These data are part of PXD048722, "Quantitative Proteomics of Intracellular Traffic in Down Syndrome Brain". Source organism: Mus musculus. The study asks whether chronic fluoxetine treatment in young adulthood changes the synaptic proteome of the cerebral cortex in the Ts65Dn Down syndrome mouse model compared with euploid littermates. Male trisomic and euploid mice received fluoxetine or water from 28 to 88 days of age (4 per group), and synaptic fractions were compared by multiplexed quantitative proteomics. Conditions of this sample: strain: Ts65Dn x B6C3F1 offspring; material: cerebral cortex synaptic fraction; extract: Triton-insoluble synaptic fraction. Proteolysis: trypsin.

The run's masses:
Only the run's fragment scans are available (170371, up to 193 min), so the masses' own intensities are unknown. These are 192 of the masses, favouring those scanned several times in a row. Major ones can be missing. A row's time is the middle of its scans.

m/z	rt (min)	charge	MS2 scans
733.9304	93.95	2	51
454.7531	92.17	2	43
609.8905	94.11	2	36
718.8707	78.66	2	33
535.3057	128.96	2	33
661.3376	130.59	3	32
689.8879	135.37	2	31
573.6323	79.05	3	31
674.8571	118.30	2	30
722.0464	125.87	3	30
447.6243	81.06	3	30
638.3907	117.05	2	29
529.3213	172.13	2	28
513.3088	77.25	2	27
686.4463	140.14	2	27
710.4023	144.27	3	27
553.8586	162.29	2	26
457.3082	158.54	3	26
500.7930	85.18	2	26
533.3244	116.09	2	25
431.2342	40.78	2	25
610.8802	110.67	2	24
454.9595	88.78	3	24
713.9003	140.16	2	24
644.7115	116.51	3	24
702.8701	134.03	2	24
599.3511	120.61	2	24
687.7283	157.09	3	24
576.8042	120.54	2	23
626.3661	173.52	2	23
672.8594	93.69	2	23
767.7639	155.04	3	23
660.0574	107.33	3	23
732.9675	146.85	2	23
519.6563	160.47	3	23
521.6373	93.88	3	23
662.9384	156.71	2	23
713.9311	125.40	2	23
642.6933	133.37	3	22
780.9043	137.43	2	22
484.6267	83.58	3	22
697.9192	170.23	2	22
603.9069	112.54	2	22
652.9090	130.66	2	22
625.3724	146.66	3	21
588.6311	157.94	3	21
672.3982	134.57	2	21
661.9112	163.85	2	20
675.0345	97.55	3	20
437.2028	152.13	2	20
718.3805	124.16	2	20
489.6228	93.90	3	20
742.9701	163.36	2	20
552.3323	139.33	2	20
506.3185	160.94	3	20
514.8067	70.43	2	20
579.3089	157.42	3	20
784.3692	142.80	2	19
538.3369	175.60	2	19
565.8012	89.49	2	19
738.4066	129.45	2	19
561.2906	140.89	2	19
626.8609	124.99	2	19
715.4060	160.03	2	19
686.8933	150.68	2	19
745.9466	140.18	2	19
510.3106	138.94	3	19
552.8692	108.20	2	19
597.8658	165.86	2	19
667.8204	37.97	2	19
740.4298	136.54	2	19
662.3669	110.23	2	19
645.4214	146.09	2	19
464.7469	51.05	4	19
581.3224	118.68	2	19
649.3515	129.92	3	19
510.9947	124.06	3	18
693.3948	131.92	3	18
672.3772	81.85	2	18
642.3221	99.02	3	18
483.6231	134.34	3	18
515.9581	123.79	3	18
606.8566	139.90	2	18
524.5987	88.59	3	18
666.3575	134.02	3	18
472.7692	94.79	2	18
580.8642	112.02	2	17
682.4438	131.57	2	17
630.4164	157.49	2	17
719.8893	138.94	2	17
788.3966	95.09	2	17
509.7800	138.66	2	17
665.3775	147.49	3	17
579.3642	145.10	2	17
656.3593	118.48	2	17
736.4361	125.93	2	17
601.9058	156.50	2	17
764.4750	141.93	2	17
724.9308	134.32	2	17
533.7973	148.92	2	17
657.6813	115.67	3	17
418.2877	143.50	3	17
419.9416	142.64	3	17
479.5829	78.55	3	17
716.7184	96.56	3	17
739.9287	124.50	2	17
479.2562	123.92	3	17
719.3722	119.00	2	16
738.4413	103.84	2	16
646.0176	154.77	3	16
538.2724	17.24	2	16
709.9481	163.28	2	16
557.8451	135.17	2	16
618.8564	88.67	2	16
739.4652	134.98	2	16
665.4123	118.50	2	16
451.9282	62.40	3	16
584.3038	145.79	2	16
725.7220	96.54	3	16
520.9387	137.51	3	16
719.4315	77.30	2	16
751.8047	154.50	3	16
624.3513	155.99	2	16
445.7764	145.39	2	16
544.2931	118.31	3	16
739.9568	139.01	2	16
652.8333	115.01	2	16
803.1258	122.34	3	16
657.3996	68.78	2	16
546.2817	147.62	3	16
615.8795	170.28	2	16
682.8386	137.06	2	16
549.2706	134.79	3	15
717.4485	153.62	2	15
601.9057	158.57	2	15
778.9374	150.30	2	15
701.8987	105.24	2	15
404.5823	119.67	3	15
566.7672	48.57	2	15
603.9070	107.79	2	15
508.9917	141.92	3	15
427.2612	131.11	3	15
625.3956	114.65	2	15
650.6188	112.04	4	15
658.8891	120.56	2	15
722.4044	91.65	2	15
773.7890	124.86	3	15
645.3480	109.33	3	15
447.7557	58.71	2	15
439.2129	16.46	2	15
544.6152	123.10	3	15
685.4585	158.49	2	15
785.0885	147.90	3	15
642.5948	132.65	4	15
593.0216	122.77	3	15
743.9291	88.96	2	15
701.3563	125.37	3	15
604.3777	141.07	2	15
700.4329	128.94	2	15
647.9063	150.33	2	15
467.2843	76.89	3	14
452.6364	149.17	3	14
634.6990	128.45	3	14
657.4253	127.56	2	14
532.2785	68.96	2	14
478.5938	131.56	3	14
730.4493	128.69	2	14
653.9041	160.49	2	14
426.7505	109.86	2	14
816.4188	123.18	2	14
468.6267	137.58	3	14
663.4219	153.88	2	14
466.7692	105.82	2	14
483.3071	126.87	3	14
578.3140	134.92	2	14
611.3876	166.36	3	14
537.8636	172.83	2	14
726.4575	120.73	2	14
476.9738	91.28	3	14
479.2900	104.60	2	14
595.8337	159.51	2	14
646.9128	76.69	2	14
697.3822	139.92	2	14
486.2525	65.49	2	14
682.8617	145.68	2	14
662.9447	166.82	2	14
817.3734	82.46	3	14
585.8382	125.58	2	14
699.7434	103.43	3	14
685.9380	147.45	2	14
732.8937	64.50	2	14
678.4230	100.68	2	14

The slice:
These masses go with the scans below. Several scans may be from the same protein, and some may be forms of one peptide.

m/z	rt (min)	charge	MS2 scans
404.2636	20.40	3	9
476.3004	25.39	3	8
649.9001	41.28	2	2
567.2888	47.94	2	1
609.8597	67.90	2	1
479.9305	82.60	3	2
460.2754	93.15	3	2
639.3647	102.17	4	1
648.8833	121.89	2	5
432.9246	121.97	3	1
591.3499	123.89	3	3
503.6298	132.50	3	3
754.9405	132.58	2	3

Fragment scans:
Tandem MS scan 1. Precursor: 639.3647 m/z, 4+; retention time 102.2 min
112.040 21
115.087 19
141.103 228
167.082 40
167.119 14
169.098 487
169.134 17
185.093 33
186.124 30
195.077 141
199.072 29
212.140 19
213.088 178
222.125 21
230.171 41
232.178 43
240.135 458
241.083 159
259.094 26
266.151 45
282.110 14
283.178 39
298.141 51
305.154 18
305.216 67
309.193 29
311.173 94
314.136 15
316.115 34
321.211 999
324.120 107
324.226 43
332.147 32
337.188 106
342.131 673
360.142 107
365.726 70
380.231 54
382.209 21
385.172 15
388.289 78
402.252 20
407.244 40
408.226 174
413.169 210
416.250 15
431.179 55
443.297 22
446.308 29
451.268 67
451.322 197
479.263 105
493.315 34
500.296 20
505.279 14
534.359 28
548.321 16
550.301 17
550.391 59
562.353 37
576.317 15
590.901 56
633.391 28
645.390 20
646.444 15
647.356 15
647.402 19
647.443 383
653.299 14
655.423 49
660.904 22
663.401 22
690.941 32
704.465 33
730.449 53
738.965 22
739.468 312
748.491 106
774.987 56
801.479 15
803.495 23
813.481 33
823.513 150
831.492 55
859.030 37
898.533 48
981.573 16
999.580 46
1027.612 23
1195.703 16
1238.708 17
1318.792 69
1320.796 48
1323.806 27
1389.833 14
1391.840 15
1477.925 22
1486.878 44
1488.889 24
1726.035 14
Assignments: 342.13 [b3-H2O], 240.14 [internal APA], 647.44 [y3], 739.47 [y8++], 413.17 [b4-H2O], 451.32 [y1], 408.23 [internal PAAPA], 241.08 [b2-H2O], 823.51 [y10++], 360.14 [b3], 748.49 [y4], 337.19 [internal PAAP], 479.26 [internal PAAPAA], 311.17 [internal APAA], 305.22 [tag ion], 550.39 [y2], 590.90 [y5++], 774.99 [y9++], 431.18 [b4], 831.49 [internal PAEK(tmtpro)T], 730.45 [internal PAEK(tmtpro)], 298.14 [internal PAE], 655.42 [y6++], 898.53 [internal PAPAEK(tmtpro)], 266.15 [internal PAP], 324.23 [y3++], 859.03 [y11++], 493.32 [y8+++], 332.15 [a3], 690.94 [y7++], 633.39 [internal AEK(tmtpro)], 259.09 [b2], 663.40 [internal EK(tmtpro)T], 1477.93 [y8], 645.39 [internal EK(tmtpro)T-H2O], 505.28 [internal PAAPAP]
Candidate: (ac)-SETAPAAPAAPAPAEK(tmtpro)TPVK(tmtpro)
Reliability: 99%
Protein: Histone H1.4 (H1-4, P43274)

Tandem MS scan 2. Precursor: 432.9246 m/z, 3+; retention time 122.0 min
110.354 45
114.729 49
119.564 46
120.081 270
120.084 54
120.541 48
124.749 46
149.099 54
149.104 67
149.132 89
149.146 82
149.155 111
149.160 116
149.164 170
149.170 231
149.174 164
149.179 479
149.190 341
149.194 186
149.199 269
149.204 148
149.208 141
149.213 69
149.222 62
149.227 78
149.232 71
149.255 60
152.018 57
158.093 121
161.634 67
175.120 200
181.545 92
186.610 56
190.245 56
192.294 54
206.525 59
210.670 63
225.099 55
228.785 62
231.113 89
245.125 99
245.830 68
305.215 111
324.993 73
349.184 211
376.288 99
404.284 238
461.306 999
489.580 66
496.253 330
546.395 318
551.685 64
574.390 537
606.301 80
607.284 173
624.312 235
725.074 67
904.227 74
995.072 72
Assignments: 461.31 [b2], 574.39 [b3], 496.25 [y4], 546.40 [a3], 120.08 [F immonium], 404.28 [b1], 624.31 [y5], 349.18 [y3], 175.12 [y1], 607.28 [y5-NH3], 158.09 [y1-NH3], 305.22 [tag ion], 245.13 [y2-NH3], 376.29 [a1], 606.30 [y5-H2O]
Candidate: (tmtpro)-VGLVQFSSR
Reliability: 99%
Protein: Matrilin-4 (Matn4, O89029)

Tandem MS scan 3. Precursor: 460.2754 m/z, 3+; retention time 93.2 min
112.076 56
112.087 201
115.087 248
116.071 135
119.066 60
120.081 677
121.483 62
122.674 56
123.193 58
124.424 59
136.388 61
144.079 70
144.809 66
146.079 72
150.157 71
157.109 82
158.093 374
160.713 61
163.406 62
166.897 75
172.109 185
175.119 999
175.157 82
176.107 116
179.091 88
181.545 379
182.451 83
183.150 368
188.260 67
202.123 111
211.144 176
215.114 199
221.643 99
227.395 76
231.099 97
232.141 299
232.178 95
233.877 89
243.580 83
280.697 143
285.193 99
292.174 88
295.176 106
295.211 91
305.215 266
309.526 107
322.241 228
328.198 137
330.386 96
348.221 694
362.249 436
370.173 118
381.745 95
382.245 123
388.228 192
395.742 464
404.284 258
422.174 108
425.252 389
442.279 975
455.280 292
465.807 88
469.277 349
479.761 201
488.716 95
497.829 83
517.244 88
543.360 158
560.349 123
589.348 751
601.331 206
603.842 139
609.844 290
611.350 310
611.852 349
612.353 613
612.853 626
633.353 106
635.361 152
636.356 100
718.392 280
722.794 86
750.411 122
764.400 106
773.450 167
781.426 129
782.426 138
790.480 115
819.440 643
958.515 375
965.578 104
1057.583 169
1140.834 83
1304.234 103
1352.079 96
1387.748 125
Assignments: 175.12 [y1], 442.28 [y4], 589.35 [y5], 120.08 [F immonium], 819.44 [y7], 395.74 [b4++], 425.25 [y4-NH3], 958.52 [y8-NH3], 158.09 [y1-NH3], 183.15 [internal PL-CO], 469.28 [b5++], 232.14 [y2], 718.39 [y6], 305.22 [tag ion], 404.28 [b1], 479.76 [y8-NH3++], 112.09 [R-NH3 immonium], 215.11 [y2-NH3], 211.14 [internal PL], 773.45 [b4-NH3], 543.36 [b2-NH3], 280.70 [b2++], 328.20 [y3-NH3], 790.48 [b4], 295.18 [y5++], 221.64 [y4++], 231.10 [internal TE], 157.11 [y1-H2O]
Candidate: (tmtpro)-VRTEFPLGR
Reliability: 99%
Protein: Matrilin-4 (Matn4, O89029)

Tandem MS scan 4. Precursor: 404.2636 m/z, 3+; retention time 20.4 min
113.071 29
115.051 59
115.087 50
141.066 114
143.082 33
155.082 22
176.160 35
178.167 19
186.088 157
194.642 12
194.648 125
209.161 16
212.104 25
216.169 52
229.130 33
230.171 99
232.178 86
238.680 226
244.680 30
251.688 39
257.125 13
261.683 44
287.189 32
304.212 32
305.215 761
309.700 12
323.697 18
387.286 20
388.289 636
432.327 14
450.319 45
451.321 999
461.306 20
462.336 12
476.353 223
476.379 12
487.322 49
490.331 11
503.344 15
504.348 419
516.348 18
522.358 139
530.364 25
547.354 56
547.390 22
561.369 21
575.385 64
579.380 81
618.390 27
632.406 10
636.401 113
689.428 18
Assignments: 451.32 [y1], 305.22 [tag ion], 504.35 [b2], 476.35 [a2], 186.09 [internal AGG], 522.36 [y2], 636.40 [y4], 579.38 [y3], 575.39 [b3], 115.05 [internal GG], 115.09 [internal AA-CO], 487.32 [b2-NH3], 261.68 [y2++], 143.08 [internal AA], 618.39 [y4-H2O], 547.39 [a3], 561.37 [y3-H2O], 689.43 [b5], 257.13 [internal AAGG], 632.41 [b4]
Candidate: K(tmtpro)AAGGAK(tmtpro)
Reliability: 65%
Other contenders: (tmtpro)-KAAGGAK(tmtpro) 5%
These differ only in where the modification sits.
Protein: Histone H1.4 (H1-4, P43274), if the peptide is right

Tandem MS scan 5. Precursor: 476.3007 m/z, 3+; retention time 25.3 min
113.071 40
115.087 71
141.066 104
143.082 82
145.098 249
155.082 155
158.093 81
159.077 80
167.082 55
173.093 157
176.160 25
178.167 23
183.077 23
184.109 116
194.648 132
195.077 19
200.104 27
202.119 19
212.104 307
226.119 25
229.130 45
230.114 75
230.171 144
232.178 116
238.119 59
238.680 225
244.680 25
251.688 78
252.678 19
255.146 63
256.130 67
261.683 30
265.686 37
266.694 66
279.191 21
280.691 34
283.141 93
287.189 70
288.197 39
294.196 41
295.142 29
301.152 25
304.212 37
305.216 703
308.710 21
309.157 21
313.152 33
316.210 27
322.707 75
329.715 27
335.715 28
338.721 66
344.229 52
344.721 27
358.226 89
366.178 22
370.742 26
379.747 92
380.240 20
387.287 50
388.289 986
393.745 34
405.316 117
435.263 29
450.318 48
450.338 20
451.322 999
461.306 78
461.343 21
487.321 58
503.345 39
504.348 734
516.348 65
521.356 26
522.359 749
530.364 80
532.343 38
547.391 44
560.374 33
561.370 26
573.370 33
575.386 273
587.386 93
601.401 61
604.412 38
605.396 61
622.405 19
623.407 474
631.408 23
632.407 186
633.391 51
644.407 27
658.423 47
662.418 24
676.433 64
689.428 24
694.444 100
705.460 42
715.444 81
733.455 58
Assignments: 451.32 [y1], 522.36 [y2], 504.35 [b2], 305.22 [tag ion], 623.41 [y3], 212.10 [internal AGT-H2O], 575.39 [b3], 145.10 [internal TA-CO], 632.41 [b4], 173.09 [internal TA], 155.08 [internal TA-H2O], 405.32 [a1], 141.07 [internal GT-H2O], 694.44 [y4], 358.23 [b5-H2O++], 143.08 [internal AA], 715.44 [b5-H2O], 159.08 [internal GT], 230.11 [internal AGT], 115.09 [internal AA-CO], 338.72 [y4-H2O++], 676.43 [y4-H2O], 605.40 [y3-H2O], 733.46 [b5], 487.32 [b2-NH3], 547.39 [a3], 705.46 [a5], 288.20 [b3++], 604.41 [a4], 393.75 [b6-H2O++], 261.68 [y2++], 200.10 [internal AAG], 301.15 [internal AAGT], 279.19 [b3-H2O++], 252.68 [b2++]
Candidate: K(tmtpro)AAGTATAK(tmtpro)
Reliability: 90%
Protein: Histone H1.4 (H1-4, P43274)

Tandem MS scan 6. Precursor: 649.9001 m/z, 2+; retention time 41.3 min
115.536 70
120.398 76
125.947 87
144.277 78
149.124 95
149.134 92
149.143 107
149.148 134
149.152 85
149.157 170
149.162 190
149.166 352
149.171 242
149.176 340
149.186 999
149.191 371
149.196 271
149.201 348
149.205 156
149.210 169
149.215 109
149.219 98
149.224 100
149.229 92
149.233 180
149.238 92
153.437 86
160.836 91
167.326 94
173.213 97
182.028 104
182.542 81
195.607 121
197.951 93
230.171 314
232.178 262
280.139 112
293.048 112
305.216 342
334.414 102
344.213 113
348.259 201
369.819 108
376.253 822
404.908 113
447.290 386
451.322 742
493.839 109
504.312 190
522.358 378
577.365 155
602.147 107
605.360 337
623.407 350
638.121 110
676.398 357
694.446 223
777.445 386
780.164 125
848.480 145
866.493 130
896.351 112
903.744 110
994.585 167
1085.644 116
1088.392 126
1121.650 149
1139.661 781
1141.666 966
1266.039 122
Against scan 5, the neutral mass is about 128.09 Da lighter. Shared peaks include scan 5's y1, y2, y3 and y4. Shifted by that mass: that scan's b2 to 376.25 (b1 here), b3 to 447.29 (b2 here), b4 to 504.31 (b3 here), b5 to 605.36 (b4 here).
Assignments: 376.25 [b1], 451.32 [y1], 447.29 [b2], 777.45 [b6], 522.36 [y2], 676.40 [b5], 623.41 [y3], 305.22 [tag ion], 605.36 [b4], 694.45 [y4], 348.26 [a1], 504.31 [b3], 577.37 [a4], 848.48 [b7]
Candidate: (tmtpro)-AAGTATAK(tmtpro)
Reliability: 99%
Protein: Histone H1.4 (H1-4, P43274)

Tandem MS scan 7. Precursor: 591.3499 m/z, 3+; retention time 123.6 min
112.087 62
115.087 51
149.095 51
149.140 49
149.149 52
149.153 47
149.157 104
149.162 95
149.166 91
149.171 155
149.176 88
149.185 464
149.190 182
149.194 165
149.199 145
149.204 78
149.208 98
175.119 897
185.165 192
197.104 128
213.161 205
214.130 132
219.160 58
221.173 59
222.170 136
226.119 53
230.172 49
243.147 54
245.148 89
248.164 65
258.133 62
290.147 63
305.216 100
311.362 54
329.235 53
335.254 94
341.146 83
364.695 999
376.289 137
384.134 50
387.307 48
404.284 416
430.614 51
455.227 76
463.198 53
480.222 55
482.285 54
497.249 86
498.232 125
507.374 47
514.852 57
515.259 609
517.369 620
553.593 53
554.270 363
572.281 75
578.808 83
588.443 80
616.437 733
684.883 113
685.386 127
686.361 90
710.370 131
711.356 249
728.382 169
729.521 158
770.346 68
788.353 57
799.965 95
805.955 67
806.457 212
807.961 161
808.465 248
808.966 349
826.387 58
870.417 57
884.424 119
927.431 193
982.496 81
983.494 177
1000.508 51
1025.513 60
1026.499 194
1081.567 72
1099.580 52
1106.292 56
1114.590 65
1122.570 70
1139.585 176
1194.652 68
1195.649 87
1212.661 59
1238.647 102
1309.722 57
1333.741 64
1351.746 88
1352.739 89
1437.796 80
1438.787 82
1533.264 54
Assignments: 364.70 [y6++], 175.12 [y1], 616.44 [b3], 517.37 [b2], 515.26 [y4], 404.28 [b1], 711.36 [y6-NH3], 213.16 [internal LV], 1026.50 [y9-NH3], 927.43 [y8-NH3], 185.17 [internal LV-CO], 1139.59 [y10-NH3], 728.38 [y6], 729.52 [b4], 376.29 [a1], 214.13 [internal GR], 710.37 [y6-H2O], 685.39 [y12++ iso1], 498.23 [y4-NH3], 684.88 [y12++], 1238.65 [y11-NH3], 305.22 [tag ion], 1352.74 [y12-NH3 iso1], 1351.75 [y12-NH3], 497.25 [y4-H2O], 341.15 [internal PQD], 578.81 [y10++], 588.44 [a3], 290.15 [y2], 112.09 [R-NH3 immonium], 258.13 [y4++], 1025.51 [y9-H2O], 826.39 [y7-NH3], 226.12 [internal PQ]
Candidate: (tmtpro)-VLVIVTDGRPQDR
Reliability: 99%
Protein: Matrilin-4 (Matn4, O89029)

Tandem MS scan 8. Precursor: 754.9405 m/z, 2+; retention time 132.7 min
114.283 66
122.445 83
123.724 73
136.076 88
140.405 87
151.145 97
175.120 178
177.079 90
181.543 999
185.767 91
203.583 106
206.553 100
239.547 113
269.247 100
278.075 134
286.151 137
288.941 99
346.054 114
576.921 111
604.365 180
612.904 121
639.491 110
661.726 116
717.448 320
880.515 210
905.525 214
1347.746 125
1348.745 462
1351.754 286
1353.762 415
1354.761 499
Assignments: 717.45 [b4], 905.53 [y8], 880.52 [b5], 604.37 [b3], 175.12 [y1], 286.15 [y2-NH3], 136.08 [Y immonium]
Candidate: (tmtpro)-GIEIYAVGVQR
Reliability: 90%
Protein: Matrilin-4 (Matn4, O89029)

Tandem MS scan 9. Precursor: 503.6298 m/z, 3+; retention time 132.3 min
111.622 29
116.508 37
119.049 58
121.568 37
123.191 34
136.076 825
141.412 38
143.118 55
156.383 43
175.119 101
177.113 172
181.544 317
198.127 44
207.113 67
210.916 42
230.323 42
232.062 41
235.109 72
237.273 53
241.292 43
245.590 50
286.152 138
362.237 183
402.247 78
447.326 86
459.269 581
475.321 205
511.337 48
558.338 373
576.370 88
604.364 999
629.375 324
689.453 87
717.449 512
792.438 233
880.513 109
The same neutral mass as scan 8, in a different charge state and at about the same time. The peaks in common include scan 8's b3, b4, b5 and y1.
Assignments: 604.36 [b3], 136.08 [Y immonium], 459.27 [y4], 717.45 [b4], 558.34 [y5], 629.38 [y6], 792.44 [y7], 475.32 [b2], 362.24 [b1], 286.15 [y2-NH3], 880.51 [b5], 175.12 [y1], 576.37 [a3], 689.45 [a4], 447.33 [a2], 402.25 [y3], 235.11 [internal YA], 207.11 [internal YA-CO]
Candidate: (tmtpro)-GIEIYAVGVQR
Reliability: 99%
Protein: Matrilin-4 (Matn4, O89029)

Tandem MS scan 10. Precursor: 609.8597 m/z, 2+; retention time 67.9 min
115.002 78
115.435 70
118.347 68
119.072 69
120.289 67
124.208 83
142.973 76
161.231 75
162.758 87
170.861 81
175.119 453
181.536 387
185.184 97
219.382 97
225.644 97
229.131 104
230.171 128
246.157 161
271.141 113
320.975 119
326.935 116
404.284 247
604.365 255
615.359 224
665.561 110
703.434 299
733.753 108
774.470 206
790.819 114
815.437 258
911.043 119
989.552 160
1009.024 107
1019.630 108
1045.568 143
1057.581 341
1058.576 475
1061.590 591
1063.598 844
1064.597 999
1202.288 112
Assignments: 175.12 [y1], 703.43 [b4], 815.44 [y8], 604.37 [b3], 404.28 [b1], 615.36 [y6], 774.47 [b5], 246.16 [y2], 271.14 [internal AAQ], 229.13 [y2-NH3]
Candidate: (tmtpro)-VAEVAAQAR
Reliability: 99%
Protein: Matrilin-4 (Matn4, O89029)

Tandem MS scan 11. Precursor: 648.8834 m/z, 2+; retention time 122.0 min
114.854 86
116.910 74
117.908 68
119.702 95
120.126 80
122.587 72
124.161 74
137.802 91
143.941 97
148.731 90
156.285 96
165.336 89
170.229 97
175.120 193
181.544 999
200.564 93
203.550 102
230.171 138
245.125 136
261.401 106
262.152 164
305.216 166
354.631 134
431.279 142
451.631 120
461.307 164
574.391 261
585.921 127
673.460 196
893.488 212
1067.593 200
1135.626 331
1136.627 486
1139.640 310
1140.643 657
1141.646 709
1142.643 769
The same neutral mass as scan 2, in a different charge state and at about the same time. Shared peaks include that scan's b2, b3 and y1.
Assignments: 574.39 [b3], 893.49 [y8], 673.46 [b4], 175.12 [y1], 305.22 [tag ion], 262.15 [y2], 461.31 [b2], 245.13 [y2-NH3]
Candidate: (tmtpro)-VGLVQFSSR
Reliability: 99%
Protein: Matrilin-4 (Matn4, O89029)

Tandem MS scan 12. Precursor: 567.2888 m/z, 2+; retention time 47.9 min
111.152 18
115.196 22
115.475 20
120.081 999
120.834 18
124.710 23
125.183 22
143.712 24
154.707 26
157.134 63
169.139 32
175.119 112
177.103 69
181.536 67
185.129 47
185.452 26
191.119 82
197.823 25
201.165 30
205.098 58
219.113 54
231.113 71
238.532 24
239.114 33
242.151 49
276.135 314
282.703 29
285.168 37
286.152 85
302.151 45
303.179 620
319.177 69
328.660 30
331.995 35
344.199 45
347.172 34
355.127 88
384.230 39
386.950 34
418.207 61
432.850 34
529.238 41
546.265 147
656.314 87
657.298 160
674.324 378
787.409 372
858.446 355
Assignments: 120.08 [F immonium], 303.18 [y2], 674.32 [y5], 787.41 [y6], 858.45 [y7], 276.14 [b3], 657.30 [y5-NH3], 546.27 [y4], 175.12 [y1], 656.31 [y5-H2O], 286.15 [y2-NH3], 191.12 [internal FA-CO], 319.18 [a4], 177.10 [internal GF-CO], 157.13 [internal AL-CO], 418.21 [y3], 205.10 [internal GF], 219.11 [internal FA], 242.15 [internal LQ], 185.13 [internal AL], 529.24 [y4-NH3], 285.17 [y2-H2O], 347.17 [b4], 328.66 [y5-H2O++]
Candidate: AGFALQQDQR
Reliability: 99%
Protein: Matrilin-4 (Matn4, O89029)

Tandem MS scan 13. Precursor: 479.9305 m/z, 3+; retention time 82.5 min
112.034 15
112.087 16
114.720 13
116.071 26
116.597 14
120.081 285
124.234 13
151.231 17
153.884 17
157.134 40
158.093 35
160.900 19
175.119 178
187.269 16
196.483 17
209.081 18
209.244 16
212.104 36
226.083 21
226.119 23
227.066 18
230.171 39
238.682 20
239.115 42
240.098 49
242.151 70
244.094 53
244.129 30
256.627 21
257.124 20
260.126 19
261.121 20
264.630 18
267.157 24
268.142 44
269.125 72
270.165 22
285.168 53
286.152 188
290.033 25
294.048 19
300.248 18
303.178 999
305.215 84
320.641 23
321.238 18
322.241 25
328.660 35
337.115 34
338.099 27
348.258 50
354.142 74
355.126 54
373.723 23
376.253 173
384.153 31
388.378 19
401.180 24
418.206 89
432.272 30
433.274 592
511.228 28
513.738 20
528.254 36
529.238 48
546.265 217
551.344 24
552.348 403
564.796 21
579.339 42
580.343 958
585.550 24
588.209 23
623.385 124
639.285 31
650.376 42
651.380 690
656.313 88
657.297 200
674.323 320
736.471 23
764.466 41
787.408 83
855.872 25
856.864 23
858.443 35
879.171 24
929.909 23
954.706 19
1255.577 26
Relative to scan 12, this peptide measures about 304.21 Da heavier. The peaks in common include scan 12's y1, y2, y3, y4, y5, y6 and y7. Shifted by that mass: that scan's b3 to 580.34, b4 to 651.38.
Assignments: 303.18 [y2], 580.34 [b3], 651.38 [b4], 433.27 [b2], 552.35 [a3], 674.32 [y5], 120.08 [F immonium], 546.27 [y4], 657.30 [y5-NH3], 286.15 [y2-NH3], 175.12 [y1], 376.25 [b1], 623.39 [a4], 418.21 [y3], 656.31 [y5-H2O], 305.22 [tag ion], 787.41 [y6], 242.15 [internal LQ], 244.09 [internal QD], 285.17 [y2-H2O], 348.26 [a1], 529.24 [y4-NH3], 764.47 [b5], 528.25 [y4-H2O], 858.44 [y7], 158.09 [y1-NH3], 328.66 [y5-H2O++], 401.18 [y3-NH3], 736.47 [a5], 257.12 [internal QQ], 264.63 [y4-H2O++], 112.09 [R-NH3 immonium]
Candidate: (tmtpro)-AGFALQQDQR
Reliability: 99%
Protein: Matrilin-4 (Matn4, O89029)

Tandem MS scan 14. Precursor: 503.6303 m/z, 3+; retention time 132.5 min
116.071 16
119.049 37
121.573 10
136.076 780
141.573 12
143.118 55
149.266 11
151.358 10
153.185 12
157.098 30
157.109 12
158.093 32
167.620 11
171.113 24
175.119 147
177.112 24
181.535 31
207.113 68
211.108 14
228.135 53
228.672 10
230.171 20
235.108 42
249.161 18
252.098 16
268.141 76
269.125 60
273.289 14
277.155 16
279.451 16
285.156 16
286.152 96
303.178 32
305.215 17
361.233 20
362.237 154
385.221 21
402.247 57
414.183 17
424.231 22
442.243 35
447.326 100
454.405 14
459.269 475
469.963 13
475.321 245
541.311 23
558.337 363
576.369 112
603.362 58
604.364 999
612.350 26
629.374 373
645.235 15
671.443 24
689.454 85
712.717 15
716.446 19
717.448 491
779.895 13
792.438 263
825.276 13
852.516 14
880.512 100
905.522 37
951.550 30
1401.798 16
The same precursor as scan 9 and at about the same time. The peaks in common include scan 9's b4, b5, y1, y3, y4, y5, y6 and y7.
Assignments: 604.36 [b3], 136.08 [Y immonium], 717.45 [b4], 459.27 [y4], 629.37 [y6], 558.34 [y5], 792.44 [y7], 475.32 [b2], 362.24 [b1], 175.12 [y1], 576.37 [a3], 447.33 [a2], 880.51 [b5], 286.15 [y2-NH3], 689.45 [a4], 207.11 [internal YA-CO], 402.25 [y3], 143.12 [internal AV-CO], 228.14 [internal VQ], 235.11 [internal YA], 905.52 [y8], 442.24 [y4-NH3], 303.18 [y2], 158.09 [y1-NH3], 157.10 [internal VG], 951.55 [b6], 612.35 [y6-NH3], 171.11 [internal AV], 541.31 [y5-NH3], 385.22 [y3-NH3], 249.16 [internal IY-CO], 305.22 [tag ion], 285.16 [internal GVQ], 277.16 [internal IY], 852.52 [a5], 157.11 [y1-H2O]
Candidate: (tmtpro)-GIEIYAVGVQR
Reliability: 99%
Protein: Matrilin-4 (Matn4, O89029)

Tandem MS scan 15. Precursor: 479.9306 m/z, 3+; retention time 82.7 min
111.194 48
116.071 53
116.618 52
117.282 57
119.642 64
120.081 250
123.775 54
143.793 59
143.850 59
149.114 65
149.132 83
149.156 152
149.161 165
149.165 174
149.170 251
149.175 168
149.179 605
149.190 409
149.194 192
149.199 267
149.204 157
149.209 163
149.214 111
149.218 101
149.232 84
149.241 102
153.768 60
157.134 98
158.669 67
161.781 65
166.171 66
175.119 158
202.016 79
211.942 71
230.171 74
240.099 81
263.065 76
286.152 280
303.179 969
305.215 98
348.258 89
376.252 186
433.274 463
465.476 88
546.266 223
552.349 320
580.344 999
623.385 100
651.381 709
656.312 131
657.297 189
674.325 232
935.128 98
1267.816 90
Same precursor as scan 13 and at about the same time. Shared peaks include that scan's b1, b2, b3, b4, y1, y2, y4 and y5.
Assignments: 580.34 [b3], 303.18 [y2], 651.38 [b4], 433.27 [b2], 552.35 [a3], 286.15 [y2-NH3], 120.08 [F immonium], 674.33 [y5], 546.27 [y4], 657.30 [y5-NH3], 376.25 [b1], 175.12 [y1], 656.31 [y5-H2O], 623.39 [a4], 305.22 [tag ion], 348.26 [a1]
Candidate: (tmtpro)-AGFALQQDQR
Reliability: 99%
Protein: Matrilin-4 (Matn4, O89029)

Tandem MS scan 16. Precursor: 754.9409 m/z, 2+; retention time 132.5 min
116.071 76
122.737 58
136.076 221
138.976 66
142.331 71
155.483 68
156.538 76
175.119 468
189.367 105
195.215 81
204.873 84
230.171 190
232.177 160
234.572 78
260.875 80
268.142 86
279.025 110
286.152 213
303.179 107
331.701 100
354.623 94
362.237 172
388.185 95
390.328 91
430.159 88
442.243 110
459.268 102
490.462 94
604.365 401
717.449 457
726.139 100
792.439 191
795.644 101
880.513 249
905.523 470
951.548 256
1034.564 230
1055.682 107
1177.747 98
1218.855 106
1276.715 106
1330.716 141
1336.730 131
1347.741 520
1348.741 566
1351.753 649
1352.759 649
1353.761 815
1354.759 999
The same neutral mass as scan 9, in a different charge state and at about the same time. Recurring here: scan 9's b1, b3, b4, b5, y1, y4 and y7.
Assignments: 905.52 [y8], 175.12 [y1], 717.45 [b4], 604.37 [b3], 951.55 [b6], 880.51 [b5], 1034.56 [y9], 136.08 [Y immonium], 286.15 [y2-NH3], 792.44 [y7], 362.24 [b1], 442.24 [y4-NH3], 303.18 [y2], 459.27 [y4]
Candidate: (tmtpro)-GIEIYAVGVQR
Reliability: 99%
Protein: Matrilin-4 (Matn4, O89029)

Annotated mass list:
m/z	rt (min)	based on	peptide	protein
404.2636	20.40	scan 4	K(tmtpro)AAGGAK(tmtpro) (uncertain)	H1-4, if the peptide is right
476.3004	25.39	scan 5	K(tmtpro)AAGTATAK(tmtpro)	H1-4
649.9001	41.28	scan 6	(tmtpro)-AAGTATAK(tmtpro)	H1-4
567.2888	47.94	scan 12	AGFALQQDQR	Matn4
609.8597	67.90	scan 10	(tmtpro)-VAEVAAQAR	Matn4
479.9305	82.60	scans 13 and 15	(tmtpro)-AGFALQQDQR	Matn4
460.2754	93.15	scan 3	(tmtpro)-VRTEFPLGR	Matn4
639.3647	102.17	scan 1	(ac)-SETAPAAPAAPAPAEK(tmtpro)TPVK(tmtpro)	H1-4
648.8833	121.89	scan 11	(tmtpro)-VGLVQFSSR	Matn4
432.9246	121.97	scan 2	(tmtpro)-VGLVQFSSR	Matn4
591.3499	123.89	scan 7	(tmtpro)-VLVIVTDGRPQDR	Matn4
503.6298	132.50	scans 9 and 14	(tmtpro)-GIEIYAVGVQR	Matn4
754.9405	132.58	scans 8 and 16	(tmtpro)-GIEIYAVGVQR	Matn4

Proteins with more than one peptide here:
- Scans 1, 5 and 6: 3 peptides of Histone H1.4 (H1-4, P43274). These scans cover residues 2-21 and 140-148 of its 219 residues. Scan 4 may belong here too.
- Scans 2, 3, 7, 8, 9, 10, 11, 12, 13, 14, 15 and 16: 6 peptides of Matrilin-4 (Matn4, O89029). These scans cover residues 143-164, 167-177, 286-295 and 427-444 of its 624 residues.